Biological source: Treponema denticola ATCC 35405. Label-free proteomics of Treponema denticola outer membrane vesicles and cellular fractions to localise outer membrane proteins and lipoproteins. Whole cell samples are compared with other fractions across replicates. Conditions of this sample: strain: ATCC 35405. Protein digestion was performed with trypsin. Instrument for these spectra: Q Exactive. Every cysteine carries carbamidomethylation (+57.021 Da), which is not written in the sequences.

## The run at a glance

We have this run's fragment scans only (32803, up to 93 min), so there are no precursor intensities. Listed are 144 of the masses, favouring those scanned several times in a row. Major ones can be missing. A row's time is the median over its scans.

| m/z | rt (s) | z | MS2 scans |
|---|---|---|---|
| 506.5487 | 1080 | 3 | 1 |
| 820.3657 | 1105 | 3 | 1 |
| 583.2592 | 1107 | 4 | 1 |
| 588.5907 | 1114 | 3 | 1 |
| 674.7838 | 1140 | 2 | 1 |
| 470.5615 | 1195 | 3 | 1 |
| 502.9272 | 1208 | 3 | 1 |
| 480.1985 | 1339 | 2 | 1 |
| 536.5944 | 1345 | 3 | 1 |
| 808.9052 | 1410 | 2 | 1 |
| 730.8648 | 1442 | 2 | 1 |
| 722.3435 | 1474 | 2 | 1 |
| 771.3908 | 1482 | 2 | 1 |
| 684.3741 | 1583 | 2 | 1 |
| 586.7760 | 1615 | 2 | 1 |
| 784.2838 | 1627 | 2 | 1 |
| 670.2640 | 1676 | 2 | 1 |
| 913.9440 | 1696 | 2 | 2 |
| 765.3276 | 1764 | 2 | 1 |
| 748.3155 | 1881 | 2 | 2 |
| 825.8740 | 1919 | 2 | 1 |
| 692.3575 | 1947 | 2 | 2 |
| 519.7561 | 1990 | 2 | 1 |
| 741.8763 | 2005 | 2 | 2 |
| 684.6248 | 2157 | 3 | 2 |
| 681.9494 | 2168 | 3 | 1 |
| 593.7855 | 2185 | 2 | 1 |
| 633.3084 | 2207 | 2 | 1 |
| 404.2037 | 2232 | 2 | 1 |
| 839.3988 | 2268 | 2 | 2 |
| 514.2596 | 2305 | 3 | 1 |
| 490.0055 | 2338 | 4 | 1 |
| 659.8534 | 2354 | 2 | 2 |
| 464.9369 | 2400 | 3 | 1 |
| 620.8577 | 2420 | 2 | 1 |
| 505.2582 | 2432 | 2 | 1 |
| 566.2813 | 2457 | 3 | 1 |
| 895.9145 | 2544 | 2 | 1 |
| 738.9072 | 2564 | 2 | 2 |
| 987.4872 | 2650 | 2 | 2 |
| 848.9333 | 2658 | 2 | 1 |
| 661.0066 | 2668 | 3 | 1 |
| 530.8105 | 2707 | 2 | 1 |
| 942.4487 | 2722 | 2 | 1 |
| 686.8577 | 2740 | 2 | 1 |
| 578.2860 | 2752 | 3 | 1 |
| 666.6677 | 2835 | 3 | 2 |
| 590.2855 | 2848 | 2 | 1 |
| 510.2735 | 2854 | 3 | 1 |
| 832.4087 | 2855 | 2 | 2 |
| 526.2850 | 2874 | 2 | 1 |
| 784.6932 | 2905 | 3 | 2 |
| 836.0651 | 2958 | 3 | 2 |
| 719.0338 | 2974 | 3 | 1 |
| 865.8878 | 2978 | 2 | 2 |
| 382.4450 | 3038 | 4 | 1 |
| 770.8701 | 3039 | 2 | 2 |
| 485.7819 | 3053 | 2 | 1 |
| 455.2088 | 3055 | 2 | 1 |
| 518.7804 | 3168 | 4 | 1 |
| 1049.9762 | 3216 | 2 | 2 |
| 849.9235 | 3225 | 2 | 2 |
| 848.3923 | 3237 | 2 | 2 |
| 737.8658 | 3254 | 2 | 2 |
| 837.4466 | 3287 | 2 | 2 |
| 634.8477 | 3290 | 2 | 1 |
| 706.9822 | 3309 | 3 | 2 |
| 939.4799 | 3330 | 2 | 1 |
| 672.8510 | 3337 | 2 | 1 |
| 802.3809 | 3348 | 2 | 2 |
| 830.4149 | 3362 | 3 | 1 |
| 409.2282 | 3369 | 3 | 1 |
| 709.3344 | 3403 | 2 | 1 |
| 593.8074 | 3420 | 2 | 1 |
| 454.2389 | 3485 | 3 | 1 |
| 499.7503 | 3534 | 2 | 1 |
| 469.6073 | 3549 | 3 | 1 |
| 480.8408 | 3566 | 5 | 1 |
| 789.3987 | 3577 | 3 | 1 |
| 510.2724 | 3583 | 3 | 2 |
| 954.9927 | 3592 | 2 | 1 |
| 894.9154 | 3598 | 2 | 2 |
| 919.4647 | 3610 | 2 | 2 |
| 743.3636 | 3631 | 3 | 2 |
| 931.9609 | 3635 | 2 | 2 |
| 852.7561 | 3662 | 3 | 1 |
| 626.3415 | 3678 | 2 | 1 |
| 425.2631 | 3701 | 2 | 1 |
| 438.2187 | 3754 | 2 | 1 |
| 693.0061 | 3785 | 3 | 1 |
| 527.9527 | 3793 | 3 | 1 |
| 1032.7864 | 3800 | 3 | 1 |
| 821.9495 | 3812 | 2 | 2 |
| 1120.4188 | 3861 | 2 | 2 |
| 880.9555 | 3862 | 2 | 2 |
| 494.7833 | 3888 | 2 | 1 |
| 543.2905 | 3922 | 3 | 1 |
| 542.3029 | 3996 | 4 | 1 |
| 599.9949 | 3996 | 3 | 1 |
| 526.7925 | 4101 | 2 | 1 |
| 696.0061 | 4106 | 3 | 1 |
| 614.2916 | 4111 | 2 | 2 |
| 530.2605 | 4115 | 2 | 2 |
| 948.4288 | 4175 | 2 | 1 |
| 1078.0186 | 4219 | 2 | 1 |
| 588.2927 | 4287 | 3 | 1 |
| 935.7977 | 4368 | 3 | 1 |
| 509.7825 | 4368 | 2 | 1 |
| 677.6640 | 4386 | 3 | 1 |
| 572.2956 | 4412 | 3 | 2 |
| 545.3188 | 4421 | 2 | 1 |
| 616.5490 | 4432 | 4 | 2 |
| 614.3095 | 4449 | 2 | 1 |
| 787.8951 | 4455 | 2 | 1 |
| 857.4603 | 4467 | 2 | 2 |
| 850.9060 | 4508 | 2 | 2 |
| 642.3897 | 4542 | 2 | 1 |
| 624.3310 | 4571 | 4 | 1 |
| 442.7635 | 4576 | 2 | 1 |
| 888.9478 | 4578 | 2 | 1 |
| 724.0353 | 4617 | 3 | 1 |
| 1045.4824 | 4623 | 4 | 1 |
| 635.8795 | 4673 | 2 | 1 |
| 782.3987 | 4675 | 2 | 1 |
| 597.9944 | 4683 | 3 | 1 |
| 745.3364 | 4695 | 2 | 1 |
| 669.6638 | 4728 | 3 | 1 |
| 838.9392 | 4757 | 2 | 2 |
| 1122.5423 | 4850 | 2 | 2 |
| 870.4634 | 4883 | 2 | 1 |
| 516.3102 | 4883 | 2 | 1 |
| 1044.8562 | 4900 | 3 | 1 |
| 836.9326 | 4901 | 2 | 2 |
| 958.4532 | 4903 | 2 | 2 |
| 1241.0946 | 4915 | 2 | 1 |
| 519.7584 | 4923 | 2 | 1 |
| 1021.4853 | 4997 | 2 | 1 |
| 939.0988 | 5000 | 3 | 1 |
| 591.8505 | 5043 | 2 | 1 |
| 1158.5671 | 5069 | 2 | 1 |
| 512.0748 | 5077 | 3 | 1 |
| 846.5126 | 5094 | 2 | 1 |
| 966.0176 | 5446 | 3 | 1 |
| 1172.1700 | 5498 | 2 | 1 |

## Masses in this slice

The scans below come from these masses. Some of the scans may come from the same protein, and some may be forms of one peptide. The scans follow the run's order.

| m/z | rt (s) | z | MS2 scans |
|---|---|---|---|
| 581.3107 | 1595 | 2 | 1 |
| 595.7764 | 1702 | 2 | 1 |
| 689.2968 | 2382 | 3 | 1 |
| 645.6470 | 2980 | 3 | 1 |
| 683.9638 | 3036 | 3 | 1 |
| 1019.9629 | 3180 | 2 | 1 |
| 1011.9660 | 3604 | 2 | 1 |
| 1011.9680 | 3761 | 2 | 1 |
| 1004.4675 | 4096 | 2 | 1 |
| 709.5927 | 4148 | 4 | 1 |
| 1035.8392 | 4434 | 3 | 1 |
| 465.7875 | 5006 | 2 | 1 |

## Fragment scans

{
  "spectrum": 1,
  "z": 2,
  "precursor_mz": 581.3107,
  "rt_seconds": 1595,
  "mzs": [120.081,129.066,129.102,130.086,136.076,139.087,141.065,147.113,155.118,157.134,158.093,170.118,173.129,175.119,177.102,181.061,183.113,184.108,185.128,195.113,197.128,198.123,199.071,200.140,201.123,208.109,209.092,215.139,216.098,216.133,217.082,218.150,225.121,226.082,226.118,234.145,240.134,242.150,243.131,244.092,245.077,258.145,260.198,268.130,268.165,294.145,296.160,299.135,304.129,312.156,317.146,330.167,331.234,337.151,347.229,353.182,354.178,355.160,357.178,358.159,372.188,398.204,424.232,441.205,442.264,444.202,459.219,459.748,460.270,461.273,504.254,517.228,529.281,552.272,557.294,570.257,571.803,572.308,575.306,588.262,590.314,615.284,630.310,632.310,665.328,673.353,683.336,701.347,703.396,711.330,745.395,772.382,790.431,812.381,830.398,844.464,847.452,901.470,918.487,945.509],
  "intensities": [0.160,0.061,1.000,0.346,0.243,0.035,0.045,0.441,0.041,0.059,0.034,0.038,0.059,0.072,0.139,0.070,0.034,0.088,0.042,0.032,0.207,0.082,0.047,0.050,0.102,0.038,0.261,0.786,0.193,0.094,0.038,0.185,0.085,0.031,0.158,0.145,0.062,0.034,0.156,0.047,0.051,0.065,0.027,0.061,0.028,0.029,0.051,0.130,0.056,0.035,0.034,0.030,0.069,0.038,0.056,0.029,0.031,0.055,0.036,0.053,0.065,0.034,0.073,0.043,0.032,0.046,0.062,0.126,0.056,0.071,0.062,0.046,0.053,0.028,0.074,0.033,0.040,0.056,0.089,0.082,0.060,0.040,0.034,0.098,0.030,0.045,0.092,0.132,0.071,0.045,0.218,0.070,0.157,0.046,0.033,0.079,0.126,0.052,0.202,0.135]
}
Matched peaks:
147.11: y(1)
234.15: y(2)
347.23: y(3)
461.27: y(4)
590.31: y(5)
703.40: y(6)
790.43: y(7)
372.19: b(3)
459.22: b(4)
572.31: b(5)
701.35: b(6)
129.10: y(1)-H2O
130.09: y(1)-NH3
216.13: y(2)-H2O
901.47: y(8)-H2O
226.12: b(2)-NH3
354.18: b(3)-H2O
355.16: b(3)-NH3
441.21: b(4)-H2O
683.34: b(6)-H2O
673.35: a(6)
312.16: ESI-H2O internal
330.17: ESI internal
357.18: IEN internal
Assignment: NKESIENLSK
ID confidence: firm
Other candidates: none in contention

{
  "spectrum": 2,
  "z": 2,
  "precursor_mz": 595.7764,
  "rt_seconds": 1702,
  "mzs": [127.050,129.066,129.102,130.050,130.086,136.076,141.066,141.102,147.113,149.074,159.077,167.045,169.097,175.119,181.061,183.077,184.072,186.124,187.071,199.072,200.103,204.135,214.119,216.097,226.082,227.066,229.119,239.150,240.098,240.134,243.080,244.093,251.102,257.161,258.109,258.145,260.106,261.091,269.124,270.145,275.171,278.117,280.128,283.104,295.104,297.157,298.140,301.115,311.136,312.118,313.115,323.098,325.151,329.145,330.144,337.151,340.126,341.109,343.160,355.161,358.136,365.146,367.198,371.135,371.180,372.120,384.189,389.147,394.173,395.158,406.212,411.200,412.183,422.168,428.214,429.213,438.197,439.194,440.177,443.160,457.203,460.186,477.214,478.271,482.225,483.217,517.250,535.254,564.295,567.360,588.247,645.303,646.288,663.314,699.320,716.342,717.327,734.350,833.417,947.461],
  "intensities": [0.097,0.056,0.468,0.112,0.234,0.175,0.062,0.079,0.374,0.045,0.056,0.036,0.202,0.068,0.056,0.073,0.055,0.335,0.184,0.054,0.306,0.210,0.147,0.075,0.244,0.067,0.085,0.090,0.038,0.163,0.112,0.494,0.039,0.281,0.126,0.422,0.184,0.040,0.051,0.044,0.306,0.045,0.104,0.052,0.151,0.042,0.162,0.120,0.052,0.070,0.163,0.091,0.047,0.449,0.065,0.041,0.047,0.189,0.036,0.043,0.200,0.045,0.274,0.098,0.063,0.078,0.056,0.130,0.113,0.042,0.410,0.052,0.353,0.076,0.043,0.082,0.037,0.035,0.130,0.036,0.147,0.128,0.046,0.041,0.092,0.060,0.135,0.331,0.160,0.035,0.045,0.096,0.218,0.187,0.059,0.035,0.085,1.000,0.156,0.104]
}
Matched peaks:
147.11: y(1)
275.17: y(2)
406.21: y(3)
535.25: y(4)
663.31: y(5)
734.35: y(6)
833.42: y(7)
947.46: y(8)
244.09: b(3)
358.14: b(4)
457.20: b(5)
129.10: y(1)-H2O
130.09: y(1)-NH3
257.16: y(2)-H2O
258.15: y(2)-NH3
645.30: y(5)-H2O
646.29: y(5)-NH3
716.34: y(6)-H2O
717.33: y(6)-NH3
226.08: b(3)-H2O
340.13: b(4)-H2O
341.11: b(4)-NH3
439.19: b(5)-H2O
440.18: b(5)-NH3
216.10: a(3)
159.08: GE-CO internal
186.12: NV-CO internal
187.07: GE internal
200.10: AQ internal
214.12: NV internal
240.10: QE-H2O internal
243.08: EM-H2O internal
258.11: QE internal
260.11: MQ internal
261.09: EM internal
283.10: GEN-H2O internal
301.12: GEN internal
311.14: AQE-H2O internal
325.15: ENV-H2O internal
329.15: AQE internal
343.16: ENV internal
389.15: QEM internal
428.21: VAQE internal
460.19: AQEM internal
Assignment: GGENVAQEMQK
ID confidence: firm
Other candidates: none in contention

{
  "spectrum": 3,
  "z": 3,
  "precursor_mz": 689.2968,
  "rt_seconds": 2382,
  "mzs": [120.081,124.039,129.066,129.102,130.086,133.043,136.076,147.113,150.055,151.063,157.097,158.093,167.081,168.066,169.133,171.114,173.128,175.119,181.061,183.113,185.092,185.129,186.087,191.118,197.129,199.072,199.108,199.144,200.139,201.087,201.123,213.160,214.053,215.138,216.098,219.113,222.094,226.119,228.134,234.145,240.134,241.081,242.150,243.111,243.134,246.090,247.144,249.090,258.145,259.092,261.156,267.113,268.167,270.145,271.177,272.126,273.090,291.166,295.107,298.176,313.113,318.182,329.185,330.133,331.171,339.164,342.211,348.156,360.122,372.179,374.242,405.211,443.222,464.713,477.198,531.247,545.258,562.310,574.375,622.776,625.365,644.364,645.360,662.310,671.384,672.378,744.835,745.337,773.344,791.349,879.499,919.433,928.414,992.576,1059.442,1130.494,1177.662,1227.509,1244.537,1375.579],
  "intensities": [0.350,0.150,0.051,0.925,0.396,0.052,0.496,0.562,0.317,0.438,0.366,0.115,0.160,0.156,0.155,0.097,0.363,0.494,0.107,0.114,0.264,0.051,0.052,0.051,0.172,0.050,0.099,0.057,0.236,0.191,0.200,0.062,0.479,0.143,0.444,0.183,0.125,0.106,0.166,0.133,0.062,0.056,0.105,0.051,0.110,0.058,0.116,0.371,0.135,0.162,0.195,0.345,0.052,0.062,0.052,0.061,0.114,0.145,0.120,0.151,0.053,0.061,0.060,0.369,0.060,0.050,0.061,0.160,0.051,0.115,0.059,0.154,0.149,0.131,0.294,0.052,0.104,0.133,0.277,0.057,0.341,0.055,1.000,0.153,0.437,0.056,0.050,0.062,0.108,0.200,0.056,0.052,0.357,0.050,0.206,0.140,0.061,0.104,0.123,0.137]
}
Matched peaks:
147.11: y(1)
234.15: y(2)
291.17: y(3)
405.21: y(4)
662.31: y(6)
791.35: y(7)
928.41: y(8)
464.71: y(8)²⁺
1059.44: y(9)
1130.49: y(10)
1244.54: y(11)
622.78: y(11)²⁺
1375.58: y(12)
744.84: y(13)²⁺
249.09: b(2)
129.10: y(1)-H2O
130.09: y(1)-NH3
773.34: y(7)-H2O
1227.51: y(11)-NH3
185.09: b(2)-CH4SO
272.13: b(3)-CH4SO
745.34: y(13)²⁺ M+1
Assignment: TM[Oxidation]SQNLMNAMHEQENGSK
ID confidence: firm
Other candidates: none in contention

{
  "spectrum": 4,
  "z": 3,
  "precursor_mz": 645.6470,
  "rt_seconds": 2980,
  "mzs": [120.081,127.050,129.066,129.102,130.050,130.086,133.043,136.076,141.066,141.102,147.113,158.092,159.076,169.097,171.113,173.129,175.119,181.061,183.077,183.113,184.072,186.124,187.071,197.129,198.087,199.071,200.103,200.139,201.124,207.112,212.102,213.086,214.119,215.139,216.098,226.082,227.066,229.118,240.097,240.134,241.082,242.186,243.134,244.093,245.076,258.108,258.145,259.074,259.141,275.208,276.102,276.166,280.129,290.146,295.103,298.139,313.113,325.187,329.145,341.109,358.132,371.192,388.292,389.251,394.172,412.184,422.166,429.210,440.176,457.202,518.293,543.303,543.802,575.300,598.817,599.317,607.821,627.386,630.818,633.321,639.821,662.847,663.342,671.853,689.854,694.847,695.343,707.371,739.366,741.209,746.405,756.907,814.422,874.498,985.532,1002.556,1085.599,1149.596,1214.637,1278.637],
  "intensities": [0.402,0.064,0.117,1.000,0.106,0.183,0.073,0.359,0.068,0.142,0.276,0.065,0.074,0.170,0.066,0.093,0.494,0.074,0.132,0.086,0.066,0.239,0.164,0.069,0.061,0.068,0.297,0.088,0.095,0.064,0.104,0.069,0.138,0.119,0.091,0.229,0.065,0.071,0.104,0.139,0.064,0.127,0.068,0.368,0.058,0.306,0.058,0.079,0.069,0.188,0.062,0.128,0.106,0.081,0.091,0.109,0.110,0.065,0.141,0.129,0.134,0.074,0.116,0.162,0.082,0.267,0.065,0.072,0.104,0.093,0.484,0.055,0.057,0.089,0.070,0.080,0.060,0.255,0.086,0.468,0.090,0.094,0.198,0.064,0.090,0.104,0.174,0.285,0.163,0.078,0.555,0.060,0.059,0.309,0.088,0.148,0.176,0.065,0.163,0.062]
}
Matched peaks:
175.12: y(1)
276.17: y(2)
389.25: y(3)
518.29: y(4)
633.32: y(5)
746.41: y(6)
874.50: y(7)
1002.56: y(8)
1149.60: y(9)
575.30: y(9)²⁺
1278.64: y(10)
639.82: y(10)²⁺
739.37: y(12)²⁺
244.09: b(3)
358.13: b(4)
457.20: b(5)
158.09: y(1)-NH3
259.14: y(2)-NH3
186.12: y(3)-H2O²⁺
985.53: y(8)-NH3
1085.60: y(9)-CH4SO
543.30: y(9)-CH4SO²⁺
1214.64: y(10)-CH4SO
607.82: y(10)-CH4SO²⁺
630.82: y(10)-H2O²⁺
694.85: y(11)-H2O²⁺
695.34: y(11)-NH3²⁺
707.37: y(12)-CH4SO²⁺
226.08: b(3)-H2O
341.11: b(4)-NH3
440.18: b(5)-NH3
216.10: a(3)
429.21: a(5)
329.15: AQE internal
543.80: y(9)-CH4SO²⁺ M+1
Assignment: GGENVAQEM[Oxidation]QKLDELTR picked at isotope +1
ID confidence: firm
Other candidates: none in contention

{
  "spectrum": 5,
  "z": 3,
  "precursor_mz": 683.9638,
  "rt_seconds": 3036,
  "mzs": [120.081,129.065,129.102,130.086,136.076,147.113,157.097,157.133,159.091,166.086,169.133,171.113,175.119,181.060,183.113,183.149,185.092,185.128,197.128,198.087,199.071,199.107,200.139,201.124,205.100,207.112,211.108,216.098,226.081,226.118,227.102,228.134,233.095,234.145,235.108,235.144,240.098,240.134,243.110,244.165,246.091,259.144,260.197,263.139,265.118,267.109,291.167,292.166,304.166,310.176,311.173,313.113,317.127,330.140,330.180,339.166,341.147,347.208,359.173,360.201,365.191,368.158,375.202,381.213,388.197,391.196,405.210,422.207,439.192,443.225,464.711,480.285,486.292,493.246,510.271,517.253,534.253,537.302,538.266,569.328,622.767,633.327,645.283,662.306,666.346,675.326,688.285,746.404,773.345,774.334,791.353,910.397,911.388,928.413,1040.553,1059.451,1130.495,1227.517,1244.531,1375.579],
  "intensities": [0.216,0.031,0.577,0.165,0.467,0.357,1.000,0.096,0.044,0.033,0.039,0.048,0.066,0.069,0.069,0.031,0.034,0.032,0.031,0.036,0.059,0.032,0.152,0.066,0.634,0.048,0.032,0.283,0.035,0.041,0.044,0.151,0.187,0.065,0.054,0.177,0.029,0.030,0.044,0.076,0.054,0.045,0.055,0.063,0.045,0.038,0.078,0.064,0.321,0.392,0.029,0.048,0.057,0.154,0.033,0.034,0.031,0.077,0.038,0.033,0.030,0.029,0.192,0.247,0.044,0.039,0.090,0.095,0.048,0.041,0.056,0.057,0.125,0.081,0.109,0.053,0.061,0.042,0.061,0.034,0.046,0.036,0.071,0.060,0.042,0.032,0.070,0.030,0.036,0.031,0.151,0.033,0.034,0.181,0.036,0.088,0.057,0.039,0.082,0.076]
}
Relative to scan 3, the neutral mass is about 16.00 Da lighter. Shared peaks include scan 3's y(7), y(8), y(8)²⁺, y(9), y(10), y(11), y(11)²⁺ and y(12). Shifted by that mass: scan 3's b(2) to 233.10.
Matched peaks:
147.11: y(1)
234.15: y(2)
291.17: y(3)
405.21: y(4)
534.25: y(5)
662.31: y(6)
791.35: y(7)
928.41: y(8)
464.71: y(8)²⁺
1059.45: y(9)
1130.50: y(10)
1244.53: y(11)
622.77: y(11)²⁺
1375.58: y(12)
688.29: y(12)²⁺
233.10: b(2)
129.10: y(1)-H2O
130.09: y(1)-NH3
645.28: y(6)-NH3
773.35: y(7)-H2O
774.33: y(7)-NH3
910.40: y(8)-H2O
911.39: y(8)-NH3
1227.52: y(11)-NH3
205.10: a(2)
317.13: MNA internal
330.14: SQN internal
359.17: NLM internal
443.23: SQNL internal
Assignment: TMSQNLMNAMHEQENGSK
ID confidence: firm
Other candidates: none in contention

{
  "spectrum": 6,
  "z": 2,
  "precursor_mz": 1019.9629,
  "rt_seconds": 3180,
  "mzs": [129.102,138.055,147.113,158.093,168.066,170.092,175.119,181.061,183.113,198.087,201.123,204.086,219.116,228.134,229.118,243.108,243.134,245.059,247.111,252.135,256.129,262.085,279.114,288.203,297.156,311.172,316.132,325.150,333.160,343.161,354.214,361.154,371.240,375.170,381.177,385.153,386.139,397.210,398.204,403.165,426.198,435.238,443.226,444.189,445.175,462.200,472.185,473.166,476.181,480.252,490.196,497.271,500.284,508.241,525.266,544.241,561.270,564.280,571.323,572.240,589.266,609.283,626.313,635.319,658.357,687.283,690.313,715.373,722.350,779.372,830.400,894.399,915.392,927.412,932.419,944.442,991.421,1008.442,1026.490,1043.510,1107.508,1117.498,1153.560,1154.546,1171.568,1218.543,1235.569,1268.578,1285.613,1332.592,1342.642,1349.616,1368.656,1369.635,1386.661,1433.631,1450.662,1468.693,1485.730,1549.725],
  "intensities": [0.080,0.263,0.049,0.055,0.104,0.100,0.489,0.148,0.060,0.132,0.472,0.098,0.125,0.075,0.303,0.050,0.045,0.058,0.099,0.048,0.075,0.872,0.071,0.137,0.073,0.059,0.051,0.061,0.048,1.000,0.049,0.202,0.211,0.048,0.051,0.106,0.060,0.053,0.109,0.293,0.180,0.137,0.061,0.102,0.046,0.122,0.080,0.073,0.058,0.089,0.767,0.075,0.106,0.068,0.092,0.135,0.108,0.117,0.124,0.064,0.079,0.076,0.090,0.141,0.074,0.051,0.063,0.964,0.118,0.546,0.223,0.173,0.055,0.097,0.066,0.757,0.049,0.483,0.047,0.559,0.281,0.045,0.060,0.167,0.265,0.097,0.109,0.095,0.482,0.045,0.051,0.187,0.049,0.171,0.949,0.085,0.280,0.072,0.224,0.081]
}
Matched peaks:
175.12: y(1)
288.20: y(2)
435.24: y(3)
564.28: y(4)
635.32: y(5)
722.35: y(6)
779.37: y(7)
894.40: y(8)
1008.44: y(9)
1107.51: y(10)
1235.57: y(11)
1349.62: y(12)
1450.66: y(13)
1549.73: y(14)
229.12: b(2)
343.16: b(3)
490.20: b(4)
589.27: b(5)
690.31: b(6)
932.42: b(8)
158.09: y(1)-NH3
371.24: y(3)-CH4SO
500.28: y(4)-CH4SO
571.32: y(5)-CH4SO
658.36: y(6)-CH4SO
715.37: y(7)-CH4SO
830.40: y(8)-CH4SO
944.44: y(9)-CH4SO
991.42: y(9)-NH3
1043.51: y(10)-CH4SO
1171.57: y(11)-CH4SO
1218.54: y(11)-NH3
609.28: y(11)-H2O²⁺
1285.61: y(12)-CH4SO
1332.59: y(12)-NH3
1386.66: y(13)-CH4SO
1433.63: y(13)-NH3
1485.73: y(14)-CH4SO
325.15: b(3)-H2O
426.20: b(4)-CH4SO
472.19: b(4)-H2O
473.17: b(4)-NH3
525.27: b(5)-CH4SO
572.24: b(5)-NH3
626.31: b(6)-CH4SO
915.39: b(8)-NH3
201.12: a(2)
462.20: a(4)
561.27: a(5)
361.15: NM[Oxidation]V internal
375.17: INM[Oxidation] internal
443.23: VTNQ internal
Assignment: DINM[Oxidation]VTNQVNDGSAEM[Oxidation]LR
ID confidence: firm
Other candidates: none in contention

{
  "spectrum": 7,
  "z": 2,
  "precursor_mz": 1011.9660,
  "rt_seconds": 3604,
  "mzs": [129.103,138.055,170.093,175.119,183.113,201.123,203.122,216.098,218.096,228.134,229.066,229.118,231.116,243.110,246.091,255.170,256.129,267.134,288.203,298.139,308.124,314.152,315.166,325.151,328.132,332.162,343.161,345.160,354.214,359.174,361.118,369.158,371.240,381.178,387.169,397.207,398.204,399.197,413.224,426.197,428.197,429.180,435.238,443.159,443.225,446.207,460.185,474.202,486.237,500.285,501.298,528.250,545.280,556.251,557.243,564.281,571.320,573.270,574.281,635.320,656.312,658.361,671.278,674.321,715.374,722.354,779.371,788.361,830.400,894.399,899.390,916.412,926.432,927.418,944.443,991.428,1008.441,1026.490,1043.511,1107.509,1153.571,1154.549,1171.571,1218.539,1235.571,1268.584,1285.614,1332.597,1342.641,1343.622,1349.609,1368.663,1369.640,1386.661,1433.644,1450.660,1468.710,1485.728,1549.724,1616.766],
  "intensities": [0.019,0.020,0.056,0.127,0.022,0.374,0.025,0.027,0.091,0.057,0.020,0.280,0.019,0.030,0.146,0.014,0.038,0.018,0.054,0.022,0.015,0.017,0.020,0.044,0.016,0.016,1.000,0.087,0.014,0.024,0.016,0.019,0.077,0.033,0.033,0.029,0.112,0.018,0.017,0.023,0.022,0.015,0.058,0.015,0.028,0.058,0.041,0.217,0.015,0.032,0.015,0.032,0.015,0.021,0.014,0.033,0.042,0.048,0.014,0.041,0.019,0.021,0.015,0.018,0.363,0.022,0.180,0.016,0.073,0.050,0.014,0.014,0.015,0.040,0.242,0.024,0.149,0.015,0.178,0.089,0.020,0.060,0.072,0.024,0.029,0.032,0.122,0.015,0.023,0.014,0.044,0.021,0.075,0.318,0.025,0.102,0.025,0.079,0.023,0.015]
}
Against scan 6, this peptide measures about 15.99 Da lighter. Shared peaks include that scan's y(7), y(8), y(9), y(10), y(11), y(12), y(13) and y(14). Moved by the same mass: scan 6's b(4) to 474.20, b(5) to 573.27, b(6) to 674.32, b(8) to 916.41.
Matched peaks:
175.12: y(1)
288.20: y(2)
435.24: y(3)
564.28: y(4)
635.32: y(5)
722.35: y(6)
779.37: y(7)
894.40: y(8)
1008.44: y(9)
1107.51: y(10)
1235.57: y(11)
1349.61: y(12)
1450.66: y(13)
1549.72: y(14)
229.12: b(2)
343.16: b(3)
474.20: b(4)
573.27: b(5)
674.32: b(6)
788.36: b(7)
916.41: b(8)
371.24: y(3)-CH4SO
500.29: y(4)-CH4SO
571.32: y(5)-CH4SO
715.37: y(7)-CH4SO
830.40: y(8)-CH4SO
944.44: y(9)-CH4SO
1043.51: y(10)-CH4SO
1171.57: y(11)-CH4SO
1218.54: y(11)-NH3
1285.61: y(12)-CH4SO
1332.60: y(12)-NH3
1386.66: y(13)-CH4SO
1433.64: y(13)-NH3
1485.73: y(14)-CH4SO
1616.77: y(15)-CH4SO
325.15: b(3)-H2O
656.31: b(6)-H2O
899.39: b(8)-NH3
201.12: a(2)
315.17: a(3)
446.21: a(4)
203.12: MV-CO internal
216.10: TN internal
218.10: NM-CO internal
228.13: IN internal
231.12: MV internal
243.11: NQ internal
246.09: NM internal
314.15: MVT-H2O internal
332.16: MVT internal
345.16: NMV internal
359.17: INM internal
443.23: VTNQ internal
Assignment: DINMVTNQVNDGSAEM[Oxidation]LR
ID confidence: firm
Other candidates: none in contention

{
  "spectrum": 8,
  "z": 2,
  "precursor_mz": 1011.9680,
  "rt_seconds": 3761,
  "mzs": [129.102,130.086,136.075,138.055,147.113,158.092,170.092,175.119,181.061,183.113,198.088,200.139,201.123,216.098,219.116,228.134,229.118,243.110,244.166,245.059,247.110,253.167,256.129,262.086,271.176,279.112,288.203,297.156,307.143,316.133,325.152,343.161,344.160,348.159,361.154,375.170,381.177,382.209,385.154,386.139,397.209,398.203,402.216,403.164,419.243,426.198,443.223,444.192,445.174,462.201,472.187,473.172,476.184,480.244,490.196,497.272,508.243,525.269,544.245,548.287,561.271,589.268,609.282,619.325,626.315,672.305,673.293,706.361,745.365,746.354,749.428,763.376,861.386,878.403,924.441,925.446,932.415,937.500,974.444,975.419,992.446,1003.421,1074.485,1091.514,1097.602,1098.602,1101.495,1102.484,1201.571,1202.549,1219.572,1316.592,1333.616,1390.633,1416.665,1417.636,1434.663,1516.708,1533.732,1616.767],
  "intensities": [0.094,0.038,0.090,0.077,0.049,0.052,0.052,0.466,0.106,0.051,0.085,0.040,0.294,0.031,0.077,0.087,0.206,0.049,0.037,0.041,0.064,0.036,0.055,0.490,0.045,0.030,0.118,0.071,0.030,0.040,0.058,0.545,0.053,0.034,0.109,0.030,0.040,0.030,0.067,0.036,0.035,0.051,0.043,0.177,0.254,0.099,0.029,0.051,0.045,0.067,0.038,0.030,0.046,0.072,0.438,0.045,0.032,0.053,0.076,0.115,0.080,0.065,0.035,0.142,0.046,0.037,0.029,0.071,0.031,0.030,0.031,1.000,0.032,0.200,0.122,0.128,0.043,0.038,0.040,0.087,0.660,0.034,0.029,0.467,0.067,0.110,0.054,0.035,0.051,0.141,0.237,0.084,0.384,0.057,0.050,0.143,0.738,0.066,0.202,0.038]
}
Same precursor as scan 7, but 3 min later. A modification may sit on another residue here, which would move the fragments between the two sites. Recurring here: that scan's b(2), b(3), y(1) and y(2).
Matched peaks:
175.12: y(1)
288.20: y(2)
419.24: y(3)
548.29: y(4)
619.33: y(5)
706.36: y(6)
763.38: y(7)
878.40: y(8)
992.45: y(9)
1091.51: y(10)
1219.57: y(11)
1333.62: y(12)
1434.66: y(13)
1533.73: y(14)
229.12: b(2)
343.16: b(3)
490.20: b(4)
589.27: b(5)
932.42: b(8)
158.09: y(1)-NH3
271.18: y(2)-NH3
402.22: y(3)-NH3
745.37: y(7)-H2O
746.35: y(7)-NH3
974.44: y(9)-H2O
975.42: y(9)-NH3
1074.49: y(10)-NH3
1201.57: y(11)-H2O
1202.55: y(11)-NH3
1316.59: y(12)-NH3
1416.67: y(13)-H2O
1417.64: y(13)-NH3
1516.71: y(14)-NH3
1616.77: y(15)-CH4SO
325.15: b(3)-H2O
426.20: b(4)-CH4SO
472.19: b(4)-H2O
473.17: b(4)-NH3
525.27: b(5)-CH4SO
626.32: b(6)-CH4SO
672.31: b(6)-H2O
201.12: a(2)
462.20: a(4)
561.27: a(5)
198.09: TN-H2O internal
200.14: IN-CO internal
216.10: TN internal
219.12: M[Oxidation]V-CO internal
228.13: IN internal
243.11: NQ internal
247.11: M[Oxidation]V internal
262.09: NM[Oxidation] internal
348.16: M[Oxidation]VT internal
361.15: NM[Oxidation]V internal
375.17: INM[Oxidation] internal
443.22: VTNQ internal
Assignment: DINM[Oxidation]VTNQVNDGSAEMLR
ID confidence: firm
Other candidates: none in contention

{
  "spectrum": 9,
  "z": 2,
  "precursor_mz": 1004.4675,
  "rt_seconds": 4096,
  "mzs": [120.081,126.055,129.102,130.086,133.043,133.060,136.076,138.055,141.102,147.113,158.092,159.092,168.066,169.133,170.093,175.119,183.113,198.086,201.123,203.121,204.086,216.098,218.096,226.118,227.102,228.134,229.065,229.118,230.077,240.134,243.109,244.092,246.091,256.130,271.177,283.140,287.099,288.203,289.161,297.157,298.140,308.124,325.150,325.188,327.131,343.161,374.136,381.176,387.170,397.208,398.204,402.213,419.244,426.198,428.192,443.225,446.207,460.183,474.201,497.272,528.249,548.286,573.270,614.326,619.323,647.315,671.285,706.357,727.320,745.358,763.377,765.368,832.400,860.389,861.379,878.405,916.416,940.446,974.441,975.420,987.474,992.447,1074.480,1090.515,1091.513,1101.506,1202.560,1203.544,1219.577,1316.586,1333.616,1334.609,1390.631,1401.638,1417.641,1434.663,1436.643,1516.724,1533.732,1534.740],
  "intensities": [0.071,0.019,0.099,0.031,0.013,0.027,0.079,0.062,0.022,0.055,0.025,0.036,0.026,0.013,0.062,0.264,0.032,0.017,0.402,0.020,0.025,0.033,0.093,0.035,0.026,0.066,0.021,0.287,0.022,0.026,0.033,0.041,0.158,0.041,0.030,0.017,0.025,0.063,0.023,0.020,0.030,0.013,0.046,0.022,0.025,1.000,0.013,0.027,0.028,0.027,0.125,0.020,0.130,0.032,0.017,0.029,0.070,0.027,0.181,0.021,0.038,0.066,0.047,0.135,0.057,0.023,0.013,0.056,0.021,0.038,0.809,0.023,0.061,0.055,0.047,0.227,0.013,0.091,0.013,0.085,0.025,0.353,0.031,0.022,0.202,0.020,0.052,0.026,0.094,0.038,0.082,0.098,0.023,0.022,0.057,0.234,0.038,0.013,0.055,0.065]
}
Matched peaks:
175.12: y(1)
288.20: y(2)
419.24: y(3)
548.29: y(4)
619.32: y(5)
706.36: y(6)
763.38: y(7)
878.41: y(8)
992.45: y(9)
1091.51: y(10)
1219.58: y(11)
1333.62: y(12)
1434.66: y(13)
1533.73: y(14)
229.12: b(2)
343.16: b(3)
474.20: b(4)
573.27: b(5)
916.42: b(8)
158.09: y(1)-NH3
271.18: y(2)-NH3
402.21: y(3)-NH3
860.39: y(8)-H2O
861.38: y(8)-NH3
974.44: y(9)-H2O
975.42: y(9)-NH3
1074.48: y(10)-NH3
1316.59: y(12)-NH3
1417.64: y(13)-NH3
325.15: b(3)-H2O
201.12: a(2)
446.21: a(4)
198.09: TN-H2O internal
216.10: TN internal
218.10: NM-CO internal
228.13: IN internal
230.08: ND internal
243.11: NQ internal
246.09: NM internal
287.10: NDG internal
443.23: VTNQ internal
1334.61: y(12) M+1
1534.74: y(14) M+1
Assignment: DINMVTNQVNDGSAEMLR picked at isotope +1
ID confidence: firm
Other candidates: none in contention

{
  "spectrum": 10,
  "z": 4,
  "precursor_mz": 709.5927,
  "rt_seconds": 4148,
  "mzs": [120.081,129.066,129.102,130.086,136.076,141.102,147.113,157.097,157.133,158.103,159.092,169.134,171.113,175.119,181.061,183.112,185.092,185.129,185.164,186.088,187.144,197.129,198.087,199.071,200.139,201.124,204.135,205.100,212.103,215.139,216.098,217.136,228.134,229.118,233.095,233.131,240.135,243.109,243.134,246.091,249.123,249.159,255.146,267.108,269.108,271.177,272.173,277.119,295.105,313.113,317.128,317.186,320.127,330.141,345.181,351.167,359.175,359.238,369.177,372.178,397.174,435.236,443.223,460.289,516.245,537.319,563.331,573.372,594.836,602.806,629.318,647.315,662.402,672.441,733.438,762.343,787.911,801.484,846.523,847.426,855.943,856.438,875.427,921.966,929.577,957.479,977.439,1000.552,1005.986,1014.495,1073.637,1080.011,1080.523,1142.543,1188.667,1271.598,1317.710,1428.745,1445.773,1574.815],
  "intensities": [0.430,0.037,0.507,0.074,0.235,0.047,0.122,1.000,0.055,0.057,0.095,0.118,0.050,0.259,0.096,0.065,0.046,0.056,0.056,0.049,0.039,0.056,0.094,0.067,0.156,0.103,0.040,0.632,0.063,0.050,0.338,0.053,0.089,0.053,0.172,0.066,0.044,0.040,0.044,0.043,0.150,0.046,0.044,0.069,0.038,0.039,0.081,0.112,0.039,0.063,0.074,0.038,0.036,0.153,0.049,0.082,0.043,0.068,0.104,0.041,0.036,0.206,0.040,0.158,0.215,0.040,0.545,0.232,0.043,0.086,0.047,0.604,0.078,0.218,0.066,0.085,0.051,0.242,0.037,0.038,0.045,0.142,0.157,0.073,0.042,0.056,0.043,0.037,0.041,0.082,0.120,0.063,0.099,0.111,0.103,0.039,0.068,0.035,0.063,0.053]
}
Matched peaks:
175.12: y(1)
359.24: y(3)
460.29: y(4)
573.37: y(5)
672.44: y(6)
801.48: y(7)
929.58: y(8)
1073.64: y(10)
537.32: y(10)²⁺
1188.67: y(11)
594.84: y(11)²⁺
1317.71: y(12)
1445.77: y(13)
1574.82: y(14)
787.91: y(14)²⁺
856.44: y(15)²⁺
921.97: y(16)²⁺
957.48: y(17)²⁺
1014.50: y(18)²⁺
1080.01: y(19)²⁺
233.10: b(2)
320.13: b(3)
271.18: y(2)-NH3
1428.75: y(13)-NH3
847.43: y(15)-H2O²⁺
1005.99: y(18)-NH3²⁺
205.10: a(2)
317.13: MNA internal
330.14: SQN internal
359.18: NLM internal
443.22: SQNL internal
Assignment: TMSQNLMNAMHEQEN[Deamidated]GSKEVLTAIR picked at isotope +2
ID confidence: good
Other candidates: none in contention

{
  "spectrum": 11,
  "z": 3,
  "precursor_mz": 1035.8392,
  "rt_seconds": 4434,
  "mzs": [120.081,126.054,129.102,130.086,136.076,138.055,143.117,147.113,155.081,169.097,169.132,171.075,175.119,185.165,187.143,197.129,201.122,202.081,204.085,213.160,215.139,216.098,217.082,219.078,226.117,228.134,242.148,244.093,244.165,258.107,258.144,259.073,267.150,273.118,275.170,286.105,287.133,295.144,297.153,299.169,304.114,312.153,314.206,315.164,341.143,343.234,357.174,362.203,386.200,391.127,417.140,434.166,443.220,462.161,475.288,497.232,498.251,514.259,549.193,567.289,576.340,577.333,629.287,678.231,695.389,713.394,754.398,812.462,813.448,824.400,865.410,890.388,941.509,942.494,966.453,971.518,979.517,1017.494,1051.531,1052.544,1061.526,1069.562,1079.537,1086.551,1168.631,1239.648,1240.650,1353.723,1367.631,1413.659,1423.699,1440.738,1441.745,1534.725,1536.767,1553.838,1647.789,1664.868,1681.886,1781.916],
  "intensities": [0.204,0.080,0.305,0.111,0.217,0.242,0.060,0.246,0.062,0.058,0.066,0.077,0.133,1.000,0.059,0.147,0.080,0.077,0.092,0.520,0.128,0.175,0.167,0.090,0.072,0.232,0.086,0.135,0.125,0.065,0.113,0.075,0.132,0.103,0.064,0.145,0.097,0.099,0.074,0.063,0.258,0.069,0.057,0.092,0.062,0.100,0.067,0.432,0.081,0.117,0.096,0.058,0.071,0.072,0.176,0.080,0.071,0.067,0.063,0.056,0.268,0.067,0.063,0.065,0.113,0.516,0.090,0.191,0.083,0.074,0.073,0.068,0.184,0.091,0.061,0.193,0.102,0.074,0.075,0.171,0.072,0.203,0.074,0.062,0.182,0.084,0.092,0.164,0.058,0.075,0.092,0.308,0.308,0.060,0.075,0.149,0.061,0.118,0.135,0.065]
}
Matched peaks:
147.11: y(1)
275.17: y(2)
362.20: y(3)
475.29: y(4)
576.34: y(5)
713.39: y(6)
812.46: y(7)
941.51: y(8)
1069.56: y(9)
1168.63: y(10)
1239.65: y(11)
1353.72: y(12)
1440.74: y(13)
1553.84: y(14)
1681.89: y(15)
213.16: b(2)
314.21: b(3)
890.39: b(8)
129.10: y(1)-H2O
130.09: y(1)-NH3
258.14: y(2)-NH3
695.39: y(6)-H2O
1052.54: y(9)-NH3
1423.70: y(13)-NH3
1664.87: y(15)-NH3
498.25: b(5)-H2O
629.29: b(6)-H2O
185.17: a(2)
187.14: IT-CO internal
197.13: IT-H2O internal
201.12: IS internal
202.08: SN internal
215.14: IT internal
216.10: SQ internal
217.08: TD internal
219.08: SM internal
228.13: VQ internal
242.15: QI internal
244.09: NE internal
258.11: QE internal
273.12: SNA internal
286.11: TDS-H2O internal
287.13: ASGA internal
297.15: ISN-H2O internal
299.17: AVQ internal
304.11: TDS internal
315.16: ISN internal
357.17: VQE internal
391.13: NEM[Oxidation] internal
1240.65: y(11) M+1
1441.75: y(13) M+1
Assignment: VITDSMNEM[Oxidation]ASGAVQISNAVQEVHTISQK picked at isotope +2
ID confidence: good
Other candidates: VITDSM[Oxidation]NEMASGAVQISNAVQEVHTISQK picked at isotope +2, speculative
Same sequence; the site is what is uncertain.

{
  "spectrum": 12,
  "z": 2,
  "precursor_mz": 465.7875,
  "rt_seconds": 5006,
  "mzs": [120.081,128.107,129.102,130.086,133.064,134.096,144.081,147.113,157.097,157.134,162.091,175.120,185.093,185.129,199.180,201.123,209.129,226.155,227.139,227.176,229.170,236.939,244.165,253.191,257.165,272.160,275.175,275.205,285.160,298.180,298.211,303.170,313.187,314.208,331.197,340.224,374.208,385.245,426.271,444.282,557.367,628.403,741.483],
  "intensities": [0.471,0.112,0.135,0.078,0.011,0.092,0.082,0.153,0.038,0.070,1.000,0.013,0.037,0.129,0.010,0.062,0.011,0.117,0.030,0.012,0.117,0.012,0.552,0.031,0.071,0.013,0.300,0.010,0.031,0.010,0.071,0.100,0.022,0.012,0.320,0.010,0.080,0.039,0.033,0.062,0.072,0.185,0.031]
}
Matched peaks: -
Assignment: unassigned

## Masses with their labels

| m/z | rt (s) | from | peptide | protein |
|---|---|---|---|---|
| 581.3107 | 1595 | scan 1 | NKESIENLSK | Methyl-accepting chemotaxis protein (Q73JZ0) |
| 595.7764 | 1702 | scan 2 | GGENVAQEMQK | Methyl-accepting chemotaxis protein (Q73JZ0) |
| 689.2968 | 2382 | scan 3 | TM[Oxidation]SQNLMNAMHEQENGSK | Methyl-accepting chemotaxis protein (Q73JZ0) |
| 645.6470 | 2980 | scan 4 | GGENVAQEM[Oxidation]QKLDELTR picked at isotope +1 | Methyl-accepting chemotaxis protein (Q73JZ0) |
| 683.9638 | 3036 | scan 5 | TMSQNLMNAMHEQENGSK | Methyl-accepting chemotaxis protein (Q73JZ0) |
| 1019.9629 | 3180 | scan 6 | DINM[Oxidation]VTNQVNDGSAEM[Oxidation]LR | Methyl-accepting chemotaxis protein (Q73JZ0) |
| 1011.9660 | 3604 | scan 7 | DINMVTNQVNDGSAEM[Oxidation]LR | Methyl-accepting chemotaxis protein (Q73JZ0) |
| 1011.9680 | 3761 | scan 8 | DINM[Oxidation]VTNQVNDGSAEMLR | Methyl-accepting chemotaxis protein (Q73JZ0) |
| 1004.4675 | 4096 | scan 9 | DINMVTNQVNDGSAEMLR picked at isotope +1 | Methyl-accepting chemotaxis protein (Q73JZ0) |
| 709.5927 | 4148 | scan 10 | TMSQNLMNAMHEQEN[Deamidated]GSKEVLTAIR picked at isotope +2 | Methyl-accepting chemotaxis protein (Q73JZ0) |
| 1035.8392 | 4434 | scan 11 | VITDSMNEM[Oxidation]ASGAVQISNAVQEVHTISQK picked at isotope +2 (site uncertain) | Methyl-accepting chemotaxis protein (Q73JZ0) |
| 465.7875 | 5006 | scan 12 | no label | - |

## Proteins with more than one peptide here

- Scans 1, 2, 3, 4, 5, 6, 7, 8, 9, 10 and 11: 7 peptides of Methyl-accepting chemotaxis protein (TDE_2549, Q73JZ0). These scans cover residues 594-692 of its 699 residues.